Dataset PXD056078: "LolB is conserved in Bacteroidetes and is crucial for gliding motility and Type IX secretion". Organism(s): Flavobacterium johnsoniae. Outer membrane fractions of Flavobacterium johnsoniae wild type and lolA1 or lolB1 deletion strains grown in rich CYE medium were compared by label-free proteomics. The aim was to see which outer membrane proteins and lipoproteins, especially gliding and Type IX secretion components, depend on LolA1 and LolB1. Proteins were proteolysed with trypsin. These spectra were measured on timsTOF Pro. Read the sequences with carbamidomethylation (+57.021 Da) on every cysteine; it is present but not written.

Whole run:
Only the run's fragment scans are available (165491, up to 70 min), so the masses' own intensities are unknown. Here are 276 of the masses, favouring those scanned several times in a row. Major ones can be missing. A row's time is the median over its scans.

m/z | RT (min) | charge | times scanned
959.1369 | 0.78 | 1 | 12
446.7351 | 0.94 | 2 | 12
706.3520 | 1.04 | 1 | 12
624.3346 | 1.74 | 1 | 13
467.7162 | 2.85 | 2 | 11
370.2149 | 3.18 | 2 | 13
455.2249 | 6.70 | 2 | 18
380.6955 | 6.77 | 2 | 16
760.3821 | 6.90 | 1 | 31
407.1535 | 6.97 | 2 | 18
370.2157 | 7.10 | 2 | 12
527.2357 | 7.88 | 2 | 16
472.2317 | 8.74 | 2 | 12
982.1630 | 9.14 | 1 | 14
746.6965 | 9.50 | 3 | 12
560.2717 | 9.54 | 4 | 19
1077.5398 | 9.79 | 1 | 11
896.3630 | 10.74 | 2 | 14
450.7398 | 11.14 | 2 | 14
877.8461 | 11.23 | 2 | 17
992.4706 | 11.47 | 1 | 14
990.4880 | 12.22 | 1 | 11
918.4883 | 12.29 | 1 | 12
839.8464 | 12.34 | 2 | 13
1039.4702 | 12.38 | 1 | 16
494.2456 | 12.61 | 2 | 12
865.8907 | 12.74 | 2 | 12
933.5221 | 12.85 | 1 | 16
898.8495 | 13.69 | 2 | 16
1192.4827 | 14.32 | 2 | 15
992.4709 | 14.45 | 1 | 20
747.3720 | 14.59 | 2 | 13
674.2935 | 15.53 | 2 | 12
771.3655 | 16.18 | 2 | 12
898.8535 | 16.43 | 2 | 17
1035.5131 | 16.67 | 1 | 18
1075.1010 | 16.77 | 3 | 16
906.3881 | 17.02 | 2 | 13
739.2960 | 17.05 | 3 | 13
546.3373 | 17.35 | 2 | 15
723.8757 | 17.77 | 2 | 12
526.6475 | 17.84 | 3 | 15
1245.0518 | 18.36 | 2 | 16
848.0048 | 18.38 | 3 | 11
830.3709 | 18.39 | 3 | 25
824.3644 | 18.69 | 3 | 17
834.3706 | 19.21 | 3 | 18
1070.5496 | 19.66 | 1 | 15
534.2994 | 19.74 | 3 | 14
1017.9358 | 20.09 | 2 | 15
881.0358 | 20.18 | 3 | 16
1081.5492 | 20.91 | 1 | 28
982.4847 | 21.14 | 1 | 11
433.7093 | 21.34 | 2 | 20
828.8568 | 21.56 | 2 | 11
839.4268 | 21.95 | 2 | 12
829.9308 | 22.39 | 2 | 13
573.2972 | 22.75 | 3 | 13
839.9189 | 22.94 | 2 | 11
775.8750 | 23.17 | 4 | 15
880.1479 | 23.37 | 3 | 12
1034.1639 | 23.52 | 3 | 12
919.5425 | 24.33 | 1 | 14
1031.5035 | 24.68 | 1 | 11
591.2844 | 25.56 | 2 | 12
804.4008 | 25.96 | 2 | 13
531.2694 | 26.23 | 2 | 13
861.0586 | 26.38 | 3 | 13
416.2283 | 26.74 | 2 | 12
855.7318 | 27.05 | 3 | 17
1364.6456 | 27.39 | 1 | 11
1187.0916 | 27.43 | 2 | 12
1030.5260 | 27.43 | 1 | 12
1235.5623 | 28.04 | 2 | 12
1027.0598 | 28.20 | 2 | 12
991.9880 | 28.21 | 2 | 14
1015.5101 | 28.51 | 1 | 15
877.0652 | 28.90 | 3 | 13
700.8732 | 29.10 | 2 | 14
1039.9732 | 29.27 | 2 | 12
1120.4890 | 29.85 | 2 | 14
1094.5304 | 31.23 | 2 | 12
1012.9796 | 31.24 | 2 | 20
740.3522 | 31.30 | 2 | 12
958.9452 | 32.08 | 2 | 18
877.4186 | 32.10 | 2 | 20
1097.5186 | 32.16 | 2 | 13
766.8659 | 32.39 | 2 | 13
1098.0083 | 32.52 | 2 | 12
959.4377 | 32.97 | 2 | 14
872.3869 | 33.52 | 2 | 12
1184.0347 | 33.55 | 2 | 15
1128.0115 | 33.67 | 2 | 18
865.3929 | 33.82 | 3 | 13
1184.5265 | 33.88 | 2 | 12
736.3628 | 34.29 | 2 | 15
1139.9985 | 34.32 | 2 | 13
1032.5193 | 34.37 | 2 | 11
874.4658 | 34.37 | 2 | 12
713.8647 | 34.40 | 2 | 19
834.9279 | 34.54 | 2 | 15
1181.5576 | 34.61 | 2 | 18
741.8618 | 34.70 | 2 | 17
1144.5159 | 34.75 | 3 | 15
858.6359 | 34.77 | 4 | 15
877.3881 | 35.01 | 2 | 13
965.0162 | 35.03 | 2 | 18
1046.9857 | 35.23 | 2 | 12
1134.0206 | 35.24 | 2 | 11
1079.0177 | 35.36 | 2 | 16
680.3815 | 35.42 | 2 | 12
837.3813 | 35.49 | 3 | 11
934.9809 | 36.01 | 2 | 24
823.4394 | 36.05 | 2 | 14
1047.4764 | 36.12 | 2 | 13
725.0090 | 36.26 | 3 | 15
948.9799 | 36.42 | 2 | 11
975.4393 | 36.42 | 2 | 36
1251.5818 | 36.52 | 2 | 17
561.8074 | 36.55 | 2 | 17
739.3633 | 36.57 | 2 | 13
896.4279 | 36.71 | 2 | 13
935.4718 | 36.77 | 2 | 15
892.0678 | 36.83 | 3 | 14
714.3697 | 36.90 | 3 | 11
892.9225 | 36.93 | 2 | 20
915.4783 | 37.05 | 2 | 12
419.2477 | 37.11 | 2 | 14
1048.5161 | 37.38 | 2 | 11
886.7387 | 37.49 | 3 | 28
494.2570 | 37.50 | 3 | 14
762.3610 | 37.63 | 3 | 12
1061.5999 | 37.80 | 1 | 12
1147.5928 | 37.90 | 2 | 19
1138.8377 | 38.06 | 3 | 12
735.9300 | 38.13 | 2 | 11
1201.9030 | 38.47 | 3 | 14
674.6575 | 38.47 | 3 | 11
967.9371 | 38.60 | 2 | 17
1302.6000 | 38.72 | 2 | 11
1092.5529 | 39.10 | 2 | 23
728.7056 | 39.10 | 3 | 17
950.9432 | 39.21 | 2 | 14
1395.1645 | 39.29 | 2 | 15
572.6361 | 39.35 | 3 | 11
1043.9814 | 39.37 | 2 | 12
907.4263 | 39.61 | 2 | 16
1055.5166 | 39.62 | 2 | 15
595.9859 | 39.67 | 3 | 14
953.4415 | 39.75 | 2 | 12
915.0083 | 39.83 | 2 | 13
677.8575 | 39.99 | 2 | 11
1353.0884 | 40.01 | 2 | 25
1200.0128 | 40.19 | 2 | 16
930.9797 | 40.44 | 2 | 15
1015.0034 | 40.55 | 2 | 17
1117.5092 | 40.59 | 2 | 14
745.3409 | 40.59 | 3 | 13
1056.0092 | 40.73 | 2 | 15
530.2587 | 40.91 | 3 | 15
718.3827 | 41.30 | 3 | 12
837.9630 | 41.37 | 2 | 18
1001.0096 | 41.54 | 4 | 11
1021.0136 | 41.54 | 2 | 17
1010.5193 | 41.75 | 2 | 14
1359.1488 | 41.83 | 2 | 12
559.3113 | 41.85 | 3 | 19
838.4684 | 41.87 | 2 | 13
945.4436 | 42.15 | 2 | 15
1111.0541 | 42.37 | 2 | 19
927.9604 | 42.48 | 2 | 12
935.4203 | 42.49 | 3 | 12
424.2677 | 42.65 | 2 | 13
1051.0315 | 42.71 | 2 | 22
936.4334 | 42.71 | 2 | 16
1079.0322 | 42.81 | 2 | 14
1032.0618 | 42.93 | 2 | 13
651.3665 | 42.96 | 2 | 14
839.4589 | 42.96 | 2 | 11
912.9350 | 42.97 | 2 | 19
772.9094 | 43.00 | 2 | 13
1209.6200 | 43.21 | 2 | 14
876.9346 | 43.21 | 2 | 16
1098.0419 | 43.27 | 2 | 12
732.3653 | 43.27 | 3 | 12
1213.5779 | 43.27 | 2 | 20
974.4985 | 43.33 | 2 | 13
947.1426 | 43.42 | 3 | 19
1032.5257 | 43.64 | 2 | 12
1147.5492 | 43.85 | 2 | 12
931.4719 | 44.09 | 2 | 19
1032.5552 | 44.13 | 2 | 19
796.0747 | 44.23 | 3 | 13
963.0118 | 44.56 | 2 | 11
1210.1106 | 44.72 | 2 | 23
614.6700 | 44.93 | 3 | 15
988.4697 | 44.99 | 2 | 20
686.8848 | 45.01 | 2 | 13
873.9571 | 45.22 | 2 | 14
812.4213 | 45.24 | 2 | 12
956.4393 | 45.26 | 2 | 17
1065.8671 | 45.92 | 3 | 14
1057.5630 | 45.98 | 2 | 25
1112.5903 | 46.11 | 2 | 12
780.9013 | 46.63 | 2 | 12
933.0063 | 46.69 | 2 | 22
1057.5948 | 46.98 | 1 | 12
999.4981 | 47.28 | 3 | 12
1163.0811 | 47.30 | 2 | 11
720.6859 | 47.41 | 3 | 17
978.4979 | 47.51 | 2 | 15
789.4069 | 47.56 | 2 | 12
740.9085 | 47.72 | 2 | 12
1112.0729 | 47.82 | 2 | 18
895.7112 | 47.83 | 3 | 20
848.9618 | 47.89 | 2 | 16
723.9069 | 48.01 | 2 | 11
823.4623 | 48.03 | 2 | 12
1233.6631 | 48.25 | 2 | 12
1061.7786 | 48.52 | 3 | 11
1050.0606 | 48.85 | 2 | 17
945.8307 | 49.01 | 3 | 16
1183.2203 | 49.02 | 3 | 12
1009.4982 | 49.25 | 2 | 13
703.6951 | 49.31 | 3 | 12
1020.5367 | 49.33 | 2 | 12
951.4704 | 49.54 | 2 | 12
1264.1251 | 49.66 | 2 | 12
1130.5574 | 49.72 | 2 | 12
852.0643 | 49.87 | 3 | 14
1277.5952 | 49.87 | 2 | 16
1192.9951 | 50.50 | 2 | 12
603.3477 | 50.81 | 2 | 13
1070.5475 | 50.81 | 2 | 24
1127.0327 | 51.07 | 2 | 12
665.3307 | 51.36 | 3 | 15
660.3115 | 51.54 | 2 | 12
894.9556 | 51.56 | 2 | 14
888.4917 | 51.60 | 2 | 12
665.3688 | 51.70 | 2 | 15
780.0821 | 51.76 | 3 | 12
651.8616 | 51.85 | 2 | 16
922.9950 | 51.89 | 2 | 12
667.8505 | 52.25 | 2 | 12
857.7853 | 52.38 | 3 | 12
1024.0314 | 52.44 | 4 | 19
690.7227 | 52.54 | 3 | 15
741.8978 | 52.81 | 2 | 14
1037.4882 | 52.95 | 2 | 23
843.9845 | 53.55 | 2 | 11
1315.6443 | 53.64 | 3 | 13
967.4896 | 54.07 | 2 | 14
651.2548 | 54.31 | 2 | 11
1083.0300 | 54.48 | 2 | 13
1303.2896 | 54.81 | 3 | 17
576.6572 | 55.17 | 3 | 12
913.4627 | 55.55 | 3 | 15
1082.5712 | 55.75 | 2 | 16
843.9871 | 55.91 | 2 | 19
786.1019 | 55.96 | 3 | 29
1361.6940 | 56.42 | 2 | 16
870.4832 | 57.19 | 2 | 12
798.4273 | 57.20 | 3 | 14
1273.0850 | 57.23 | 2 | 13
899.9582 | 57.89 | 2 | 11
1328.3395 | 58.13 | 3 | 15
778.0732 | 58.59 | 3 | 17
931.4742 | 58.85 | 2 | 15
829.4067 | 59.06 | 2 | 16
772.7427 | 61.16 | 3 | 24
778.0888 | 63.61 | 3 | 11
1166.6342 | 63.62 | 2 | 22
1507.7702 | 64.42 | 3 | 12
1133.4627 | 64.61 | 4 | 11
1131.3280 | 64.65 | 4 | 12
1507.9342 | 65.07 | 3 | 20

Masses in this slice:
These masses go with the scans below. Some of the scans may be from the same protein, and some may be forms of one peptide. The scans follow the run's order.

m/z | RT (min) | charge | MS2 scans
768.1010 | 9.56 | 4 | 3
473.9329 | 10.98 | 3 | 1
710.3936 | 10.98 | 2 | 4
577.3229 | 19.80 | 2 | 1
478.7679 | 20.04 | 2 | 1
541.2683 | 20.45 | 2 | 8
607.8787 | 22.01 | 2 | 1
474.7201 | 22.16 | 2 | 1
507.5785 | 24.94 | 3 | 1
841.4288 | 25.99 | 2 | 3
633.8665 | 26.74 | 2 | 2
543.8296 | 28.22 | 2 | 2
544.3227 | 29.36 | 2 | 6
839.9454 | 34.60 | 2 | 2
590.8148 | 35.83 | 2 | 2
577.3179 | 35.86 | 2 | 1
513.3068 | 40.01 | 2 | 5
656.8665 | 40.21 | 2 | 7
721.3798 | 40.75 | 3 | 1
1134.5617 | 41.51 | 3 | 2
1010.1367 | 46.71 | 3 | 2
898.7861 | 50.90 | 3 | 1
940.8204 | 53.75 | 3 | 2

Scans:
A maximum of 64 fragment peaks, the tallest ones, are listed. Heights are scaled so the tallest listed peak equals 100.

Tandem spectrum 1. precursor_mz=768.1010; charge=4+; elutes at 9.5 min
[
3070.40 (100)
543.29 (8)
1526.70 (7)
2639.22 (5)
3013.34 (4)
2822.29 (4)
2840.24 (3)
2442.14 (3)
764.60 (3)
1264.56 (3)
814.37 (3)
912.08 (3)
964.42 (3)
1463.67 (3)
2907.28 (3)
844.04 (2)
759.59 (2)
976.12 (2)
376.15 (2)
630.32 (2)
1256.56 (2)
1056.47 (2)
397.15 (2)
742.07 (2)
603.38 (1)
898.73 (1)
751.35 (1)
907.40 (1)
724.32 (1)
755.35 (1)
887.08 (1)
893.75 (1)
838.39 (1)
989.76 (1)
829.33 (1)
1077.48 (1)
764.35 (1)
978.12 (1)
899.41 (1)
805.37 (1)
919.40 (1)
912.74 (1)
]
Ion assignments: none made
Sequence: unknown

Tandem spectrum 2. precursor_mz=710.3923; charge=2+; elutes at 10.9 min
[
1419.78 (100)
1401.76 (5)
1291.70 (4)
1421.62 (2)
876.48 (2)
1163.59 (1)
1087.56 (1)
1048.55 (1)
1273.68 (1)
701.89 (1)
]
Ion assignments: 701.89 -> precursor-NH3²⁺, 876.48 -> y9, 1048.55 -> y11, 1163.59 -> y12, 1273.68 -> b13, 1291.70 -> y13, 1419.78 -> precursor
Sequence: KKDATGSVSQISAK
Estimated confidence: 0.90

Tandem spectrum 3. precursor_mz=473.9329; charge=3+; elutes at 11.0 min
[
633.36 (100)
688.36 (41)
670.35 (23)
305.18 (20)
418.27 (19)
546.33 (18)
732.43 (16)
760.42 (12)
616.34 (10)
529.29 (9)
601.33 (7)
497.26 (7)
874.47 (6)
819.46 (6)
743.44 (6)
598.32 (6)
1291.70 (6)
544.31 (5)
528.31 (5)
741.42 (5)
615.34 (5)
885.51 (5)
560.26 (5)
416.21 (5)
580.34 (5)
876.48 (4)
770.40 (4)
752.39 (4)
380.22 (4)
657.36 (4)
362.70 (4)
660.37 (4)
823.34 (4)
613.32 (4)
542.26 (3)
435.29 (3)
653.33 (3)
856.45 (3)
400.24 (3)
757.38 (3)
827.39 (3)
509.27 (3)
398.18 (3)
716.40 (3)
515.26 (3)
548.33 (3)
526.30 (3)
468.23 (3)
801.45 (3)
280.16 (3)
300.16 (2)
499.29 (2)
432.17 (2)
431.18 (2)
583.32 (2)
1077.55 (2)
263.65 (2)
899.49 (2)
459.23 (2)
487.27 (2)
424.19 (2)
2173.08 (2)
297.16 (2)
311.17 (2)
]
Ion assignments: 263.65 -> b5-H2O²⁺, 305.18 -> y3, 416.21 -> int. KDAT, 418.27 -> y4, 526.30 -> b5-H2O, 528.31 -> y5-H2O, 529.29 -> y5-NH3, 544.31 -> b5, 546.33 -> y5, 583.32 -> b6-H2O, 601.33 -> b6, 615.34 -> y6-H2O, 616.34 -> y6-NH3, 633.36 -> y6, 660.37 -> a7, 670.35 -> b7-H2O, 688.36 -> b7, 732.43 -> y7, 770.40 -> b8-NH3, 801.45 -> y8-H2O, 819.46 -> y8, 856.45 -> b9-H2O, 874.47 -> b9, 876.48 -> y9, 1291.70 -> y13
Sequence: KKDATGSVSQISAK
Estimated confidence: 0.99

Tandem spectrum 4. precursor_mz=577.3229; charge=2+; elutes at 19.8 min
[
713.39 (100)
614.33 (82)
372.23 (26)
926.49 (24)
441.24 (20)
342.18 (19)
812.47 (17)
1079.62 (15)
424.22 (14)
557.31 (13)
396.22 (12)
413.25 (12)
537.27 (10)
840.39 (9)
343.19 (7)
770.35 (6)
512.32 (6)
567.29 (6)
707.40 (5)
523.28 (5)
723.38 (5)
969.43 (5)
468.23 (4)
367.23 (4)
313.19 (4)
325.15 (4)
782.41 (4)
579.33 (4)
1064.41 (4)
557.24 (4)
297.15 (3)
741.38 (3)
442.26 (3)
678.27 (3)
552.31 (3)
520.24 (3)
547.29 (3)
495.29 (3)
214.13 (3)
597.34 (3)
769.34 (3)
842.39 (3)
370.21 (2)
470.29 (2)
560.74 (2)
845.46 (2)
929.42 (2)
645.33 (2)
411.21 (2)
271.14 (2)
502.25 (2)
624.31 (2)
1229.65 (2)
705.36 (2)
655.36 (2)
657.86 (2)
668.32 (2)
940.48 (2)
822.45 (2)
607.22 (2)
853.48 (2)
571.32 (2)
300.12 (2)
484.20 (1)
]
Ion assignments: 313.19 -> int. VNV, 325.15 -> b4-NH3, 342.18 -> b4, 372.23 -> y4, 413.25 -> a5, 424.22 -> b5-NH3, 441.24 -> b5, 523.28 -> b6-NH3, 557.31 -> y7, 579.33 -> b7-H2O, 597.34 -> b7, 614.33 -> y8, 713.39 -> y9, 782.41 -> b10, 812.47 -> y10, 926.49 -> y11
Sequence: AGVNVVGGGAPGAK
Estimated confidence: 0.90

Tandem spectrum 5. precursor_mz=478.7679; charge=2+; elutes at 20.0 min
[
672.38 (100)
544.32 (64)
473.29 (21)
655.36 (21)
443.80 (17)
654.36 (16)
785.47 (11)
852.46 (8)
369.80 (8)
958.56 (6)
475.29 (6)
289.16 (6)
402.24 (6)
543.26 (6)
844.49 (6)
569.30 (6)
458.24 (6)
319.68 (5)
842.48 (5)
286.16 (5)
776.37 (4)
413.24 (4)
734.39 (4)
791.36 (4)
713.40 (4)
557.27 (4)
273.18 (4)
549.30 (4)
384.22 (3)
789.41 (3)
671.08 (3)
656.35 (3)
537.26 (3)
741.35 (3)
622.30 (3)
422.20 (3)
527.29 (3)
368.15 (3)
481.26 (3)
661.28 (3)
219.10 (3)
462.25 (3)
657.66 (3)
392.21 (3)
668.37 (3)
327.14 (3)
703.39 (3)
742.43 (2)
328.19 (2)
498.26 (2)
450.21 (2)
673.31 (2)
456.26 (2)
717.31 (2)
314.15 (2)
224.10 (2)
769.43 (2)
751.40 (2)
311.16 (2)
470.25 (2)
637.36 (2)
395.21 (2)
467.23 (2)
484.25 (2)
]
Ion assignments: 289.16 -> y2, 384.22 -> int. LQAA, 395.21 -> b4-H2O, 402.24 -> y3, 456.26 -> y4-NH3, 470.25 -> precursor-NH3²⁺, 473.29 -> y4, 484.25 -> b5, 527.29 -> y5-NH3, 544.32 -> y5, 655.36 -> y6-NH3, 668.37 -> b7, 672.38 -> y6, 785.47 -> y7, 842.48 -> y8
Sequence: NGLQAAINR
Estimated confidence: 0.99

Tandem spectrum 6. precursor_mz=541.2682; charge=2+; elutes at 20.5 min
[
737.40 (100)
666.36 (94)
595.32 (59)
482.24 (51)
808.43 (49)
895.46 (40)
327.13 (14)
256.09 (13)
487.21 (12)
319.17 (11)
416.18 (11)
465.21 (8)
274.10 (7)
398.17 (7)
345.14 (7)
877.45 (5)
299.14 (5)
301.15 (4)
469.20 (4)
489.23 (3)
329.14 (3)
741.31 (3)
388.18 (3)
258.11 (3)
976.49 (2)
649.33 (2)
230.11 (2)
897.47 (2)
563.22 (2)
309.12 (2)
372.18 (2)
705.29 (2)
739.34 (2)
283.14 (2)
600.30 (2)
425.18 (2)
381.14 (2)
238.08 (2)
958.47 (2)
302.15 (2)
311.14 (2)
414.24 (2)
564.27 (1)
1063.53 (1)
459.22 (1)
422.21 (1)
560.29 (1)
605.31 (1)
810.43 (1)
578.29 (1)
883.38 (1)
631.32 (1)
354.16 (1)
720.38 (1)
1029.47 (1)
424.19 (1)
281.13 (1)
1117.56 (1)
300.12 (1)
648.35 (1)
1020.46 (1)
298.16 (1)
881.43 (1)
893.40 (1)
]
Ion assignments: 230.11 -> int. ASA, 256.09 -> b3-H2O, 274.10 -> b3, 298.16 -> y5²⁺, 301.15 -> int. ASAA, 302.15 -> y3-NH3, 319.17 -> y3, 327.13 -> b4-H2O, 345.14 -> b4, 388.18 -> a5, 398.17 -> b5-H2O, 416.18 -> b5, 459.22 -> a6, 465.21 -> y4-NH3, 469.20 -> b6-H2O, 482.24 -> y4, 487.21 -> b6, 578.29 -> y5-NH3, 595.32 -> y5, 600.30 -> b7, 648.35 -> y6-H2O, 649.33 -> y6-NH3, 666.36 -> y6, 737.40 -> y7, 808.43 -> y8, 877.45 -> y9-H2O, 895.46 -> y9
Sequence: DASAAAIYGSR
Estimated confidence: 0.99

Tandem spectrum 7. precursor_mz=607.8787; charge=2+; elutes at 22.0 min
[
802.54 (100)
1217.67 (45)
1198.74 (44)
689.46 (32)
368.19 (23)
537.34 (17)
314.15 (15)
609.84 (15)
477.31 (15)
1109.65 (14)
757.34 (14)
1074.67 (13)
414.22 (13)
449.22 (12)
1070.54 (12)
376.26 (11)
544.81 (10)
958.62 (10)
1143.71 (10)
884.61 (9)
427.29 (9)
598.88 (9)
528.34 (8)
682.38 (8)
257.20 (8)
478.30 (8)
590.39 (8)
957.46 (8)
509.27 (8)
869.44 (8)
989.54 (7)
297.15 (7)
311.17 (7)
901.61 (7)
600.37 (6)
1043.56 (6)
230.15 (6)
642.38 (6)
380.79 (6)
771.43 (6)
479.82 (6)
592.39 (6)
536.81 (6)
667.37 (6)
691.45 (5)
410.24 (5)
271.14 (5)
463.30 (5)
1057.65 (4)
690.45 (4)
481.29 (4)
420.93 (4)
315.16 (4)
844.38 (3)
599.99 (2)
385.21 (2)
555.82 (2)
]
Ion assignments: 257.20 -> y2-H2O, 271.14 -> int. NGV, 314.15 -> b4, 376.26 -> y3, 427.29 -> int. IVIT, 477.31 -> y4, 479.82 -> y9²⁺, 509.27 -> b6-NH3, 590.39 -> y5, 598.88 -> precursor-H2O²⁺, 689.46 -> y6, 802.54 -> y7, 901.61 -> y8, 958.62 -> y9, 1143.71 -> y11
Sequence: AANGVIVITTKK
Estimated confidence: 0.99

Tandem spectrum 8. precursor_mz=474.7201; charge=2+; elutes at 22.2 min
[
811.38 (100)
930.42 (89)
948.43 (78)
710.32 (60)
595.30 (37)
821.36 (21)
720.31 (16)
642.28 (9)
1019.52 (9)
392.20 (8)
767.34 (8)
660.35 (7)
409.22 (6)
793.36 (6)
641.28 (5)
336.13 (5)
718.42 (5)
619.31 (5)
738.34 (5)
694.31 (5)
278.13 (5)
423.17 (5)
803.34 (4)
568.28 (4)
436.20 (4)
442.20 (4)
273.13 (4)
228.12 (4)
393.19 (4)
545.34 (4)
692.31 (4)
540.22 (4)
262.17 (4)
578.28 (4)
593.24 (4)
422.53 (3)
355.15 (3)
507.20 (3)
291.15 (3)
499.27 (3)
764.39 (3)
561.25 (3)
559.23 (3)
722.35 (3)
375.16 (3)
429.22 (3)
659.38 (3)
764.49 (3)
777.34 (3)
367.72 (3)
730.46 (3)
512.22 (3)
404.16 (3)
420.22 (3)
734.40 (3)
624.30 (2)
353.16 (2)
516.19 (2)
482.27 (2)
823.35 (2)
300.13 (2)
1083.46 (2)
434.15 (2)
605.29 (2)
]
Ion assignments: 336.13 -> b3-H2O, 392.20 -> y3-NH3, 409.22 -> y3, 512.22 -> a4, 540.22 -> b4, 578.28 -> y4-NH3, 595.30 -> y4, 692.31 -> y5-H2O, 710.32 -> y5, 793.36 -> y6-H2O, 811.38 -> y6, 948.43 -> precursor
Sequence: HTDWFSR
Estimated confidence: 0.99

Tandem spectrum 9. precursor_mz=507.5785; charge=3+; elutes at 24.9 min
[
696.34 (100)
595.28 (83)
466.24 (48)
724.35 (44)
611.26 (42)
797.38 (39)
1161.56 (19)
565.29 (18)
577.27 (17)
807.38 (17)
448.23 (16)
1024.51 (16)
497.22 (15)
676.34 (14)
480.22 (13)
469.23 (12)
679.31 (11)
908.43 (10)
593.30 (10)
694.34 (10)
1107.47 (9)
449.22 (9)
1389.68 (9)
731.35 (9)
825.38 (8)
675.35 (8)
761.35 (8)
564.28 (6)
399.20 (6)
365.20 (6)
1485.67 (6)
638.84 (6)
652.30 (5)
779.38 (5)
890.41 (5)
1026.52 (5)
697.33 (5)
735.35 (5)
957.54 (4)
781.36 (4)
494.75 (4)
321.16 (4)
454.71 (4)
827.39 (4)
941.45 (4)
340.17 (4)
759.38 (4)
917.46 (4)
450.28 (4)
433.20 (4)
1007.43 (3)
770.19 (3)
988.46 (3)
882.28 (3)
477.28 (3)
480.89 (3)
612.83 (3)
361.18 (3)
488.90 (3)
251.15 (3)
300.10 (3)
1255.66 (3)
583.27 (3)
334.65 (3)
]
Ion assignments: 251.15 -> int. LH, 321.16 -> y2-NH3, 365.20 -> int. LHGG, 448.23 -> y3-H2O, 449.22 -> y3-NH3, 454.71 -> b9-H2O²⁺, 466.24 -> y3, 497.22 -> b4, 577.27 -> y4-H2O, 583.27 -> b11-H2O²⁺, 595.28 -> y4, 611.26 -> b6, 679.31 -> y5-NH3, 696.34 -> y5, 724.35 -> b7, 797.38 -> y6, 807.38 -> b8-H2O, 908.43 -> b9-H2O, 1024.51 -> y9, 1161.56 -> y10, 1389.68 -> y12
Sequence: MDLHGGITTEQYR
Estimated confidence: 0.99

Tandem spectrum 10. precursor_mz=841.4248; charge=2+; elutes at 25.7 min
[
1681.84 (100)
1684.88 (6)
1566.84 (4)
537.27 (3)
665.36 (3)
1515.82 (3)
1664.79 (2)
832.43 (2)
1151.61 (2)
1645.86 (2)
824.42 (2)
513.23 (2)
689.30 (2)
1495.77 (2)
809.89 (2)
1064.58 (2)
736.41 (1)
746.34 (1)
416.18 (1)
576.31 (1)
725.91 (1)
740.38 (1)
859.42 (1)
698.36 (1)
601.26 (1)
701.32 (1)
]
Ion assignments: 513.23 -> b6-H2O, 537.27 -> y4, 576.31 -> y10²⁺, 665.36 -> y5, 736.41 -> y6, 746.34 -> b8, 832.43 -> precursor-H2O²⁺, 859.42 -> b9, 1064.58 -> y9, 1151.61 -> y10, 1495.77 -> y14, 1566.84 -> y15, 1681.84 -> precursor
Sequence: DATGSVSQISAKEFNK
Estimated confidence: 0.99

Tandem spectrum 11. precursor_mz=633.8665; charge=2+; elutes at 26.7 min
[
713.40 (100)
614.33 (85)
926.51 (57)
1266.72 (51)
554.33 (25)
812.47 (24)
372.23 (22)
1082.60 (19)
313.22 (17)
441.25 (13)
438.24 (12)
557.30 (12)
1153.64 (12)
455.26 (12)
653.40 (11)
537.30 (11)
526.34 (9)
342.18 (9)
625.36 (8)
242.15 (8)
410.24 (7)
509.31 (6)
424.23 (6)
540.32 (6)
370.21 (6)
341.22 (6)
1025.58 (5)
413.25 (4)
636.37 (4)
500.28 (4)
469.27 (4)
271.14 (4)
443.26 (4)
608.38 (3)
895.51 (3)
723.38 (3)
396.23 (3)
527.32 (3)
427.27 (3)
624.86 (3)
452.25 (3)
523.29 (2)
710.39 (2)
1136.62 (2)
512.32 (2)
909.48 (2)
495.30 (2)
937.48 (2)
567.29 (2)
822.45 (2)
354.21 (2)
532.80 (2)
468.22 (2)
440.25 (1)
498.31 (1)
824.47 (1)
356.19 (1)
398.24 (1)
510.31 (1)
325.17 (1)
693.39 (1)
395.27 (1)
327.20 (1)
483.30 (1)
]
Against scan 4, this peptide measures about 113.09 Da heavier. Recurring here: that scan's y4, y7, y8, y9, y10 and y11. Moved by the same mass: that scan's b4 to 455.26 (b5 here), b5 to 554.33 (b6 here), b10 to 895.51 (b11 here).
Ion assignments: 242.15 -> b3, 271.14 -> int. GVN, 341.22 -> b4, 354.21 -> y4-H2O, 370.21 -> int. GVNV, 372.23 -> y4, 427.27 -> a5, 438.24 -> b5-NH3, 443.26 -> y5, 455.26 -> b5, 500.28 -> y6, 526.34 -> a6, 537.30 -> b6-NH3, 554.33 -> b6, 557.30 -> y7, 614.33 -> y8, 624.86 -> precursor-H2O²⁺, 636.37 -> b7-NH3, 653.40 -> b7, 693.39 -> b8-NH3, 713.40 -> y9, 812.47 -> y10, 824.47 -> b10, 895.51 -> b11, 909.48 -> y11-NH3, 926.51 -> y11, 1025.58 -> y12, 1082.60 -> y13, 1136.62 -> y14-NH3, 1153.64 -> y14, 1266.72 -> precursor
Sequence: IAGVNVVGGGAPGAK
Estimated confidence: 0.99

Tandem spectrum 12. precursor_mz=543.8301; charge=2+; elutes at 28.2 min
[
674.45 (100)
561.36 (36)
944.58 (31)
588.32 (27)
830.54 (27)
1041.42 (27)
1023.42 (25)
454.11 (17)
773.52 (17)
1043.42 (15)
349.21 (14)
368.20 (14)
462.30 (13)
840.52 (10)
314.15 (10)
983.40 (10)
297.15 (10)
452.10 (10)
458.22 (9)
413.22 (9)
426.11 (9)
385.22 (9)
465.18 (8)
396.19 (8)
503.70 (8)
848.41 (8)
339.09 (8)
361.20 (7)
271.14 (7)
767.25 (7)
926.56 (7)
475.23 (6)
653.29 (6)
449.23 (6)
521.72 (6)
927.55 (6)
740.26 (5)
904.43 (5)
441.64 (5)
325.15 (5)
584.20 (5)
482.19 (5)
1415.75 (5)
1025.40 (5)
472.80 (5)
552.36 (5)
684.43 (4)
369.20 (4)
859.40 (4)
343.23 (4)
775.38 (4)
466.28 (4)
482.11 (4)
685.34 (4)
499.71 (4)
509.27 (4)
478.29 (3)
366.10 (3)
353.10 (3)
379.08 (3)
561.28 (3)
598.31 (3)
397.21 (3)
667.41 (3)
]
Against scan 7, this peptide measures about 128.10 Da lighter. The peaks in common include that scan's b4. Shifted by that mass: scan 7's y4 to 349.21 (y3 here), y5 to 462.30 (y4 here), y6 to 561.36 (y5 here), y7 to 674.45 (y6 here), y8 to 773.52 (y7 here).
Ion assignments: 314.15 -> b4, 349.21 -> y3, 396.19 -> b5-NH3, 413.22 -> b5, 462.30 -> y4, 472.80 -> y9²⁺, 509.27 -> b6-NH3, 561.36 -> y5, 674.45 -> y6, 773.52 -> y7, 830.54 -> y8, 926.56 -> y9-H2O, 927.55 -> y9-NH3, 944.58 -> y9
Sequence: AANGVIVITTK
Estimated confidence: 0.99

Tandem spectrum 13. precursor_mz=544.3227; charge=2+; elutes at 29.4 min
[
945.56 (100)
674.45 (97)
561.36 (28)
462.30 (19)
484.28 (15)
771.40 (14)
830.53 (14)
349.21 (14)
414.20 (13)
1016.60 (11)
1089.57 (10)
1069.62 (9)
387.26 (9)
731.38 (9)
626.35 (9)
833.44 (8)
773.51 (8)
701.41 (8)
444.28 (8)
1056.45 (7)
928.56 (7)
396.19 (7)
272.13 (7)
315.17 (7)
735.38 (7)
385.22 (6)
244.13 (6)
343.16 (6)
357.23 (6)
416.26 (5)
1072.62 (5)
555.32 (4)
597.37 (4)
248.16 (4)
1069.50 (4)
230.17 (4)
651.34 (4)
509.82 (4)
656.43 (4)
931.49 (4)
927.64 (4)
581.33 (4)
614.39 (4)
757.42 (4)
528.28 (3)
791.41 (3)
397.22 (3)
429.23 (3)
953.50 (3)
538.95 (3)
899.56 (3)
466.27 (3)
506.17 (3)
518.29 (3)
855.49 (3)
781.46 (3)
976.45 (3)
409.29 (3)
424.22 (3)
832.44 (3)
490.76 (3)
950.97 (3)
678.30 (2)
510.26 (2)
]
Compared with scan 12, this peptide measures about 0.99 Da heavier. Recurring here: that scan's y3, y4, y5, y6, y7 and y8. Shifted by that mass: scan 12's b5 to 414.20, y9 to 945.56.
Ion assignments: 248.16 -> y2, 272.13 -> int. N(deam)GV, 343.16 -> int. AN(deam)GV, 349.21 -> y3, 387.26 -> y7²⁺, 396.19 -> b5-H2O, 414.20 -> b5, 444.28 -> y4-H2O, 462.30 -> y4, 510.26 -> b6-NH3, 561.36 -> y5, 626.35 -> b7, 656.43 -> y6-H2O, 674.45 -> y6, 773.51 -> y7, 830.53 -> y8, 945.56 -> y9, 1016.60 -> y10
Sequence: AAN(deam)GVIVITTK
Estimated confidence: 0.99

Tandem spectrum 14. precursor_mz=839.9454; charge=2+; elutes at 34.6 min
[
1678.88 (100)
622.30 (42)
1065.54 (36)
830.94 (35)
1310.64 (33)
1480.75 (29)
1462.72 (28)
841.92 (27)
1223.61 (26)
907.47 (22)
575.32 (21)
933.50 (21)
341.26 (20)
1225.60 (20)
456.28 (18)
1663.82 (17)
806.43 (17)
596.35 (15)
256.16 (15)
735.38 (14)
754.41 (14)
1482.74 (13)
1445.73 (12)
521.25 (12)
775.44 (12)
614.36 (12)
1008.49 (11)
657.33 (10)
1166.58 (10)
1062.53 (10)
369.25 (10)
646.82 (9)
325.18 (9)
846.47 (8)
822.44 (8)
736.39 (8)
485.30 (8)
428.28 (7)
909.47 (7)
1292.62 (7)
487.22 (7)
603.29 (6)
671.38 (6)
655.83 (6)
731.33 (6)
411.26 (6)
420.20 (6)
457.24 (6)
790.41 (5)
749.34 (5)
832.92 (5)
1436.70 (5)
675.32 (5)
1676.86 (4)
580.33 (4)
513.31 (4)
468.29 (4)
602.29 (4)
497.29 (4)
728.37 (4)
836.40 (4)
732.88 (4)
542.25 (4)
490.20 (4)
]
Ion assignments: 256.16 -> b3, 341.26 -> a4, 369.25 -> b4, 420.20 -> y3, 456.28 -> b5, 513.31 -> b6, 521.25 -> y4, 596.35 -> b7-H2O, 614.36 -> b7, 622.30 -> y5, 646.82 -> y13-H2O²⁺, 655.83 -> y13²⁺, 671.38 -> b8, 735.38 -> y6, 754.41 -> b9-H2O, 790.41 -> y16²⁺, 806.43 -> y7, 830.94 -> precursor-H2O²⁺, 907.47 -> y8, 1065.54 -> y10, 1166.58 -> y11, 1223.61 -> y12, 1292.62 -> y13-H2O, 1310.64 -> y13, 1462.72 -> y15-H2O, 1480.75 -> y15, 1678.88 -> precursor
Sequence: VVGLSGTGTTALTTNMR
Estimated confidence: 0.99

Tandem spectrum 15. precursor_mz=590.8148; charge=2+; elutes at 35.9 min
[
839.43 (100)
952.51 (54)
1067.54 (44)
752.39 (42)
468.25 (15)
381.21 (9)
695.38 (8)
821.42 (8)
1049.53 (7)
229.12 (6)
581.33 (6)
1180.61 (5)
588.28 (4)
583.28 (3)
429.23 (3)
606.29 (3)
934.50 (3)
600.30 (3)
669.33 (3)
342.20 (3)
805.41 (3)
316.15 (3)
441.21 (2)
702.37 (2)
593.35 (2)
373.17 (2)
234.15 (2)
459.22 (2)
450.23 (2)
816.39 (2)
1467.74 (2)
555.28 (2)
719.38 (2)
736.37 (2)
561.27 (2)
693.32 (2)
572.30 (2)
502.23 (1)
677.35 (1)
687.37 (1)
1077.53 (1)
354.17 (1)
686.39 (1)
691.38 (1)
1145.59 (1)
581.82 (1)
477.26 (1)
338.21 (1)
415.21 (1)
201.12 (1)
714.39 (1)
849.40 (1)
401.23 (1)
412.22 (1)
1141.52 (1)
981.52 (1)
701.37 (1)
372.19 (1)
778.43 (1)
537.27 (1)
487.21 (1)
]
Ion assignments: 201.12 -> a2, 229.12 -> b2, 234.15 -> y2, 316.15 -> int. DIS, 342.20 -> b3, 372.19 -> int. ISGN, 373.17 -> int. DISG, 381.21 -> y3, 429.23 -> b4, 450.23 -> y4-H2O, 468.25 -> y4, 581.33 -> y5, 581.82 -> precursor-H2O²⁺, 583.28 -> b6-NH3, 600.30 -> b6, 695.38 -> y6, 752.39 -> y7, 821.42 -> y8-H2O, 839.43 -> y8, 934.50 -> y9-H2O, 952.51 -> y9, 1049.53 -> y10-H2O, 1067.54 -> y10
Sequence: IDISGNLSFSK
Estimated confidence: 0.99

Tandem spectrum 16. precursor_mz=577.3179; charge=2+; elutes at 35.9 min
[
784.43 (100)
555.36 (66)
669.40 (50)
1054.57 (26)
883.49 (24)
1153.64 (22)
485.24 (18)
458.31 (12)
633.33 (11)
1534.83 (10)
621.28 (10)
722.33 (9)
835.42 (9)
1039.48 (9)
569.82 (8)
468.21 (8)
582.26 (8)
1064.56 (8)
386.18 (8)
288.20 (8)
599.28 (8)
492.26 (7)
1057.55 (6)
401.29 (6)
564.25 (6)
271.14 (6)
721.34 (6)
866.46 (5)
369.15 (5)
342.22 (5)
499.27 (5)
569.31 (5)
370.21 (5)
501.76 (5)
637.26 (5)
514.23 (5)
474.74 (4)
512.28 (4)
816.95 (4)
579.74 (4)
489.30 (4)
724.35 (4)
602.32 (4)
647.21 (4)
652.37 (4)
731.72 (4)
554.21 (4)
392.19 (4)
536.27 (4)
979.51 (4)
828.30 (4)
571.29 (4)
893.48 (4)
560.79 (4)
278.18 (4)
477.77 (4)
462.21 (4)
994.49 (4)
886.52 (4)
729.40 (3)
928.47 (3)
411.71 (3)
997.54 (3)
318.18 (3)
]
Ion assignments: 271.14 -> b3, 278.18 -> y5²⁺, 288.20 -> y2, 370.21 -> b4, 401.29 -> y3, 458.31 -> y4, 468.21 -> b5-NH3, 485.24 -> b5, 499.27 -> y9²⁺, 555.36 -> y5, 582.26 -> b6-NH3, 599.28 -> b6, 652.37 -> y6-NH3, 669.40 -> y6, 784.43 -> y7, 883.49 -> y8, 979.51 -> b10, 997.54 -> y9, 1054.57 -> y10
Sequence: VGNVDNPGILR
Estimated confidence: 0.99

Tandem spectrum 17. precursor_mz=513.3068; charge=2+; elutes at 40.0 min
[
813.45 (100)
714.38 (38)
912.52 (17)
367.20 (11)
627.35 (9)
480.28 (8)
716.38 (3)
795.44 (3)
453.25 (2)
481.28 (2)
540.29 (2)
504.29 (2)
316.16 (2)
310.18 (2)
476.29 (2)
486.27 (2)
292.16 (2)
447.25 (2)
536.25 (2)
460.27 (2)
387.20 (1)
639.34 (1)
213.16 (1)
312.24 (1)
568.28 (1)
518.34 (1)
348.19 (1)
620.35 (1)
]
Ion assignments: 213.16 -> b2, 310.18 -> y2, 367.20 -> y3, 480.28 -> y4, 627.35 -> y5, 714.38 -> y6, 795.44 -> y7-H2O, 813.45 -> y7, 912.52 -> y8
Sequence: IVVSFIGYK
Estimated confidence: 0.50
Alternative assignments: LVVSFLGYK (0.50)
I/L variants: identical fragment masses.

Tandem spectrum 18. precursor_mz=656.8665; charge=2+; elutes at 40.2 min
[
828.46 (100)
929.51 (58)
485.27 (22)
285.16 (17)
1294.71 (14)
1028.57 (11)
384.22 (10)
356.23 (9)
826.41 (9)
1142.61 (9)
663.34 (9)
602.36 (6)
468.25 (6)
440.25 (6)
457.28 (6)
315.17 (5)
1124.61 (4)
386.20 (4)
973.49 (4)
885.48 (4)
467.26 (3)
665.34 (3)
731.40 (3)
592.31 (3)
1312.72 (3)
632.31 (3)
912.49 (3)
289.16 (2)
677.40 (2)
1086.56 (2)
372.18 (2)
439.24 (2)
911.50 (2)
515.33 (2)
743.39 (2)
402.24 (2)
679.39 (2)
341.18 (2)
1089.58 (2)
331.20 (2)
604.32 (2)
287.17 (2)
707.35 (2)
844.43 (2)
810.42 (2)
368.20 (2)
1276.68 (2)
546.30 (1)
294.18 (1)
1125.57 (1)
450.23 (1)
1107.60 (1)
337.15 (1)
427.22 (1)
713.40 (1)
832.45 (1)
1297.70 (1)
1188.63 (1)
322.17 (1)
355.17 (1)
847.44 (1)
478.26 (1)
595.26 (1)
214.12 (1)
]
Ion assignments: 214.12 -> int. NV, 285.16 -> b3, 289.16 -> y3, 315.17 -> int. NVT, 356.23 -> a4, 384.22 -> b4, 402.24 -> y4, 427.22 -> int. VTPE, 457.28 -> a5, 467.26 -> b5-H2O, 468.25 -> b5-NH3, 485.27 -> b5, 515.33 -> y5, 602.36 -> y6, 713.40 -> y7-H2O, 731.40 -> y7, 828.46 -> y8, 911.50 -> y9-H2O, 929.51 -> y9, 1028.57 -> y10, 1124.61 -> y11-H2O, 1142.61 -> y11, 1312.72 -> precursor
Sequence: GINVTPESLIGGR
Estimated confidence: 0.99

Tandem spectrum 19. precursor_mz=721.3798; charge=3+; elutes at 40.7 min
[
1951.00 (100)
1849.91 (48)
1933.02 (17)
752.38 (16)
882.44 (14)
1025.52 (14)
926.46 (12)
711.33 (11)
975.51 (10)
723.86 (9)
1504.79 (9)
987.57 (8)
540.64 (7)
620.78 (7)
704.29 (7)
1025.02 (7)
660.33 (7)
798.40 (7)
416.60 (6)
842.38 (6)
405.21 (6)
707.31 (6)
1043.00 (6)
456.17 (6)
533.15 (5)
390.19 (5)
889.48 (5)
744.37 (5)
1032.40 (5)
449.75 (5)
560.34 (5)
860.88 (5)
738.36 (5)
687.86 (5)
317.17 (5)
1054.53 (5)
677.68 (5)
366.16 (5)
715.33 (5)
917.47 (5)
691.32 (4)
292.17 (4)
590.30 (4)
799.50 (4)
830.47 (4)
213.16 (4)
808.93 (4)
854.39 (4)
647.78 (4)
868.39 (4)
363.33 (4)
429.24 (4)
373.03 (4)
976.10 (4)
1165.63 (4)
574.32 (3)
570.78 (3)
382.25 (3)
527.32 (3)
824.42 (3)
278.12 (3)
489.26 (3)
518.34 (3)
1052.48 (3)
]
Ion assignments: 213.16 -> b2, 711.33 -> y6, 723.86 -> y12²⁺, 752.38 -> y13²⁺, 824.42 -> y7, 882.44 -> y15²⁺, 975.51 -> y17²⁺, 1025.02 -> y18²⁺, 1025.52 -> y18²⁺ iso1, 1054.53 -> y9
Sequence: IVVSFIGYKTETIDYTGQK
Estimated confidence: 0.90

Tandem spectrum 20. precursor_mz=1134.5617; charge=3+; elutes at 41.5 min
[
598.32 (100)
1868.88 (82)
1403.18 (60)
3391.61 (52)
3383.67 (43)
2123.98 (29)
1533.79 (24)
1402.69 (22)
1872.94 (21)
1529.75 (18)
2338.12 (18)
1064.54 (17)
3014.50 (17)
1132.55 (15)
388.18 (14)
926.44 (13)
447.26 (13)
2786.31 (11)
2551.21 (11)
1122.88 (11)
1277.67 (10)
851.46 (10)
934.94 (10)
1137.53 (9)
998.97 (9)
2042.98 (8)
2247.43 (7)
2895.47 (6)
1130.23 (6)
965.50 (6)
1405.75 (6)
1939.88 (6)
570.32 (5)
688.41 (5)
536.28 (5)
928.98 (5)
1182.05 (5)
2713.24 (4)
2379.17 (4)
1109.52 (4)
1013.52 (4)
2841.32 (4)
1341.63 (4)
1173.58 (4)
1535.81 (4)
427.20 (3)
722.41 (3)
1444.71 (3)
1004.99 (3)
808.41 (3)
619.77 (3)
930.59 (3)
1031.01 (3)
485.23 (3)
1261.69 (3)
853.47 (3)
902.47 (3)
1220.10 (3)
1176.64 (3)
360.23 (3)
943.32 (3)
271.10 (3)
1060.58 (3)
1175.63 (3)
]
Ion assignments: 360.23 -> y3, 388.18 -> b4, 447.26 -> y4, 485.23 -> b5, 570.32 -> a6, 598.32 -> b6, 688.41 -> y6, 851.46 -> b9, 926.44 -> y18-NH3²⁺, 934.94 -> y18²⁺, 965.50 -> b10, 998.97 -> y20²⁺, 1137.53 -> y10, 1277.67 -> b13, 1341.63 -> y12, 1402.69 -> y28²⁺, 1403.18 -> y28²⁺ iso1, 1405.75 -> b14, 1529.75 -> y14, 1533.79 -> b16, 1868.88 -> y18, 1872.94 -> b20, 1939.88 -> y19, 2042.98 -> b22-H2O, 2338.12 -> y23, 2551.21 -> b27, 2786.31 -> y28-H2O, 3014.50 -> y30
Sequence: TTGQPIPGVNVNVQGAPNGASTGFDGNYQLSNVK
Estimated confidence: 0.99

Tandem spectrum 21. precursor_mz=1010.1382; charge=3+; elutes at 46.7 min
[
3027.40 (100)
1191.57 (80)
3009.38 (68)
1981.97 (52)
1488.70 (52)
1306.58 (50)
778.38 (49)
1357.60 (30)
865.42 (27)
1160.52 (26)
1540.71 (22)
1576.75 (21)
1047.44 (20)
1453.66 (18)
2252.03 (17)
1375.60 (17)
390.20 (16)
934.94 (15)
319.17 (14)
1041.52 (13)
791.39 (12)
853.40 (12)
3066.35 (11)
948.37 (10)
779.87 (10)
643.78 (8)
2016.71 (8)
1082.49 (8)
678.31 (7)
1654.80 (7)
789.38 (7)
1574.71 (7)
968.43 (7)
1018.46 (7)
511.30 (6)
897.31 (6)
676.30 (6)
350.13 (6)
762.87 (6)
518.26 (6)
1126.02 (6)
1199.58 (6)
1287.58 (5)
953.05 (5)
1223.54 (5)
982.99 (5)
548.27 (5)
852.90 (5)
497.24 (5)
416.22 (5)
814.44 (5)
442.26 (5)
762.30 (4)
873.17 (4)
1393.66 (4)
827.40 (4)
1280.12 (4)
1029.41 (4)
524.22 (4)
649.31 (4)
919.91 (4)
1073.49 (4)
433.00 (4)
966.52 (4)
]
Ion assignments: 319.17 -> y3, 390.20 -> y4, 497.24 -> y9²⁺, 518.26 -> y5, 762.30 -> b6, 778.38 -> y7, 827.40 -> y15²⁺, 865.42 -> y8, 934.94 -> y18²⁺, 948.37 -> b8, 1047.44 -> b9, 1160.52 -> b10, 1191.57 -> y11, 1306.58 -> y12, 1357.60 -> b13-H2O, 1375.60 -> b13, 1393.66 -> y26²⁺, 1453.66 -> y13, 1488.70 -> b14, 1540.71 -> y14, 1981.97 -> y19
Sequence: NQFQDEDAVIGSAISFDPTQSPYQAGSR
Estimated confidence: 0.99

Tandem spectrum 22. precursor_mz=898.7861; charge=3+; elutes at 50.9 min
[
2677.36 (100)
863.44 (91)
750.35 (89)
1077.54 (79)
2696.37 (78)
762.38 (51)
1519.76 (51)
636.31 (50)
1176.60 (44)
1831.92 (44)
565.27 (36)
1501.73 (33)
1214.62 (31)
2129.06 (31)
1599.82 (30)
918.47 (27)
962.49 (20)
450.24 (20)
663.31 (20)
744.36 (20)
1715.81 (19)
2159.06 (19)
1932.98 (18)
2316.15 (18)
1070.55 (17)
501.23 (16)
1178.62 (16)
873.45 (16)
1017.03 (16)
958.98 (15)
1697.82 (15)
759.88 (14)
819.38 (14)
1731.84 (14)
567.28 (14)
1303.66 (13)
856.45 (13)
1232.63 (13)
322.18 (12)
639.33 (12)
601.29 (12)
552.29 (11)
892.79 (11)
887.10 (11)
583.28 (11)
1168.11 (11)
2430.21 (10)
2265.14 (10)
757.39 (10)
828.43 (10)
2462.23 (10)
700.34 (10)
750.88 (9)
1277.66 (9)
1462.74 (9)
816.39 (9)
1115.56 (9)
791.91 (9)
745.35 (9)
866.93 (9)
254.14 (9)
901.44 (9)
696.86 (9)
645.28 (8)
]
Ion assignments: 322.18 -> y2, 450.24 -> y3, 565.27 -> y4, 636.31 -> y5, 639.33 -> y11²⁺, 663.31 -> b6, 744.36 -> b7-H2O, 745.35 -> b7-NH3, 750.35 -> y6, 762.38 -> b7, 863.44 -> y7, 892.79 -> precursor-H2O³⁺, 901.44 -> b9-NH3, 918.47 -> b9, 962.49 -> y8, 1077.54 -> y9, 1115.56 -> b11-H2O, 1176.60 -> y10, 1214.62 -> b12-H2O, 1232.63 -> b12, 1277.66 -> y11, 1303.66 -> b13, 1462.74 -> y13, 1501.73 -> b15-NH3, 1599.82 -> b16-H2O, 1715.81 -> b17-NH3, 1831.92 -> b18, 1932.98 -> y18, 2316.15 -> y22-H2O
Sequence: VNFSSQVGVNTVANTVDVLNADQFR
Estimated confidence: 0.99

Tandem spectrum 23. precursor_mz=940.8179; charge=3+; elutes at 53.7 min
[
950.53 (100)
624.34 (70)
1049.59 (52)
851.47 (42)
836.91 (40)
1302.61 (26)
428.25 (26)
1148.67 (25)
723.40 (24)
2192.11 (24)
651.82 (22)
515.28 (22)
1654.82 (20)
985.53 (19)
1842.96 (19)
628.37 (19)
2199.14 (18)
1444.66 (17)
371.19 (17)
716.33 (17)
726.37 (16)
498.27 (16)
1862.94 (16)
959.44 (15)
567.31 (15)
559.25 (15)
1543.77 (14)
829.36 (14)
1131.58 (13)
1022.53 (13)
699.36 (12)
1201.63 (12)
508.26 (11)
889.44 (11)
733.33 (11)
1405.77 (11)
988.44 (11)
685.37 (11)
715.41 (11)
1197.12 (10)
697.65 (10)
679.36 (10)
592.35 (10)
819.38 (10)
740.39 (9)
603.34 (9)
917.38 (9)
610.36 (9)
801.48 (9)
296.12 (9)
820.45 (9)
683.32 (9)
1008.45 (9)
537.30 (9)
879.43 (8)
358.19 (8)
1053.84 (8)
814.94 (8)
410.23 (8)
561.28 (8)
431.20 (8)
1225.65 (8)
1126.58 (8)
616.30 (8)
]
Ion assignments: 371.19 -> int. LQE, 410.23 -> b4-H2O, 428.25 -> b4, 515.28 -> b5, 567.31 -> y5, 610.36 -> b6-H2O, 624.34 -> y6, 628.37 -> b6, 715.41 -> b7, 723.40 -> y7, 814.94 -> y15-H2O²⁺, 851.47 -> y8, 950.53 -> y9, 1049.59 -> y10, 1148.67 -> y11, 1197.12 -> y22²⁺, 1302.61 -> b12, 1405.77 -> y13, 1543.77 -> b14, 1654.82 -> b15-H2O
Sequence: TLNVSLSEDTNQLQEVVVQVGYGTVK
Estimated confidence: 0.90

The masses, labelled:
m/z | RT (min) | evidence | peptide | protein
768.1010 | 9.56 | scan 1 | no label | -
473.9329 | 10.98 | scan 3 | KKDATGSVSQISAK | SusC-like TonB-dependent receptor (A5FK31)
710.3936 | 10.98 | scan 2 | KKDATGSVSQISAK | SusC-like TonB-dependent receptor (A5FK31)
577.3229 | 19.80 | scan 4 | AGVNVVGGGAPGAK | SusC-like TonB-dependent receptor (A5FK31)
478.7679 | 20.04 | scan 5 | NGLQAAINR | Peptidase family M57 (A5FC16)
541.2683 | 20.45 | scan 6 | DASAAAIYGSR | SusC-like TonB-dependent receptor (A5FK31)
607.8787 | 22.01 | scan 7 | AANGVIVITTKK | SusC-like TonB-dependent receptor (A5FK31)
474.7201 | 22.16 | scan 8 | HTDWFSR | Peptidase family M57 (A5FC16)
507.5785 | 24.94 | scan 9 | MDLHGGITTEQYR | Peptidase family M57 (A5FC16)
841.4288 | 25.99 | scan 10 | DATGSVSQISAKEFNK | SusC-like TonB-dependent receptor (A5FK31)
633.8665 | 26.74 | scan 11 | IAGVNVVGGGAPGAK | SusC-like TonB-dependent receptor (A5FK31)
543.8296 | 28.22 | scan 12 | AANGVIVITTK | SusC-like TonB-dependent receptor (A5FK31)
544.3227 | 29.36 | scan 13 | AAN(deam)GVIVITTK | SusC-like TonB-dependent receptor (A5FK31)
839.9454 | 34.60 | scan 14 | VVGLSGTGTTALTTNMR | Peptidase family M57 (A5FC16)
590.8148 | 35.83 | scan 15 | IDISGNLSFSK | SusC-like TonB-dependent receptor (A5FK31)
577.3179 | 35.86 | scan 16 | VGNVDNPGILR | SusC-like TonB-dependent receptor (A5FK31)
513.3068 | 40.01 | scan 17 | IVVSFIGYK (I or L uncertain) | SusC-like TonB-dependent receptor (A5FK31)
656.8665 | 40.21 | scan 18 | GINVTPESLIGGR | SusC-like TonB-dependent receptor (A5FK31)
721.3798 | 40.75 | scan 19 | IVVSFIGYKTETIDYTGQK | SusC-like TonB-dependent receptor (A5FK31)
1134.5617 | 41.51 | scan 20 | TTGQPIPGVNVNVQGAPNGASTGFDGNYQLSNVK | SusC-like TonB-dependent receptor (A5FK31)
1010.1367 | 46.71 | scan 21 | NQFQDEDAVIGSAISFDPTQSPYQAGSR | SusC-like TonB-dependent receptor (A5FK31)
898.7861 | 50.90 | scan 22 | VNFSSQVGVNTVANTVDVLNADQFR | SusC-like TonB-dependent receptor (A5FK31)
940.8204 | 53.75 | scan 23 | TLNVSLSEDTNQLQEVVVQVGYGTVK | SusC-like TonB-dependent receptor (A5FK31)

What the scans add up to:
- Scans 2, 3, 4, 6, 7, 10, 11, 12, 13, 15, 16, 17, 18, 19, 20, 21, 22 and 23: 16 peptides of SusC-like TonB-dependent receptor (Fjoh_1405, A5FK31). These scans cover residues 33-66, 71-161, 215-237, 245-269, 322-332 and 356-394 of its 993 residues.
- Scans 5, 8, 9 and 14: 4 peptides of Peptidase family M57 (Fjoh_4241, A5FC16). These scans cover residues 86-98, 111-136 and 214-220 of its 276 residues.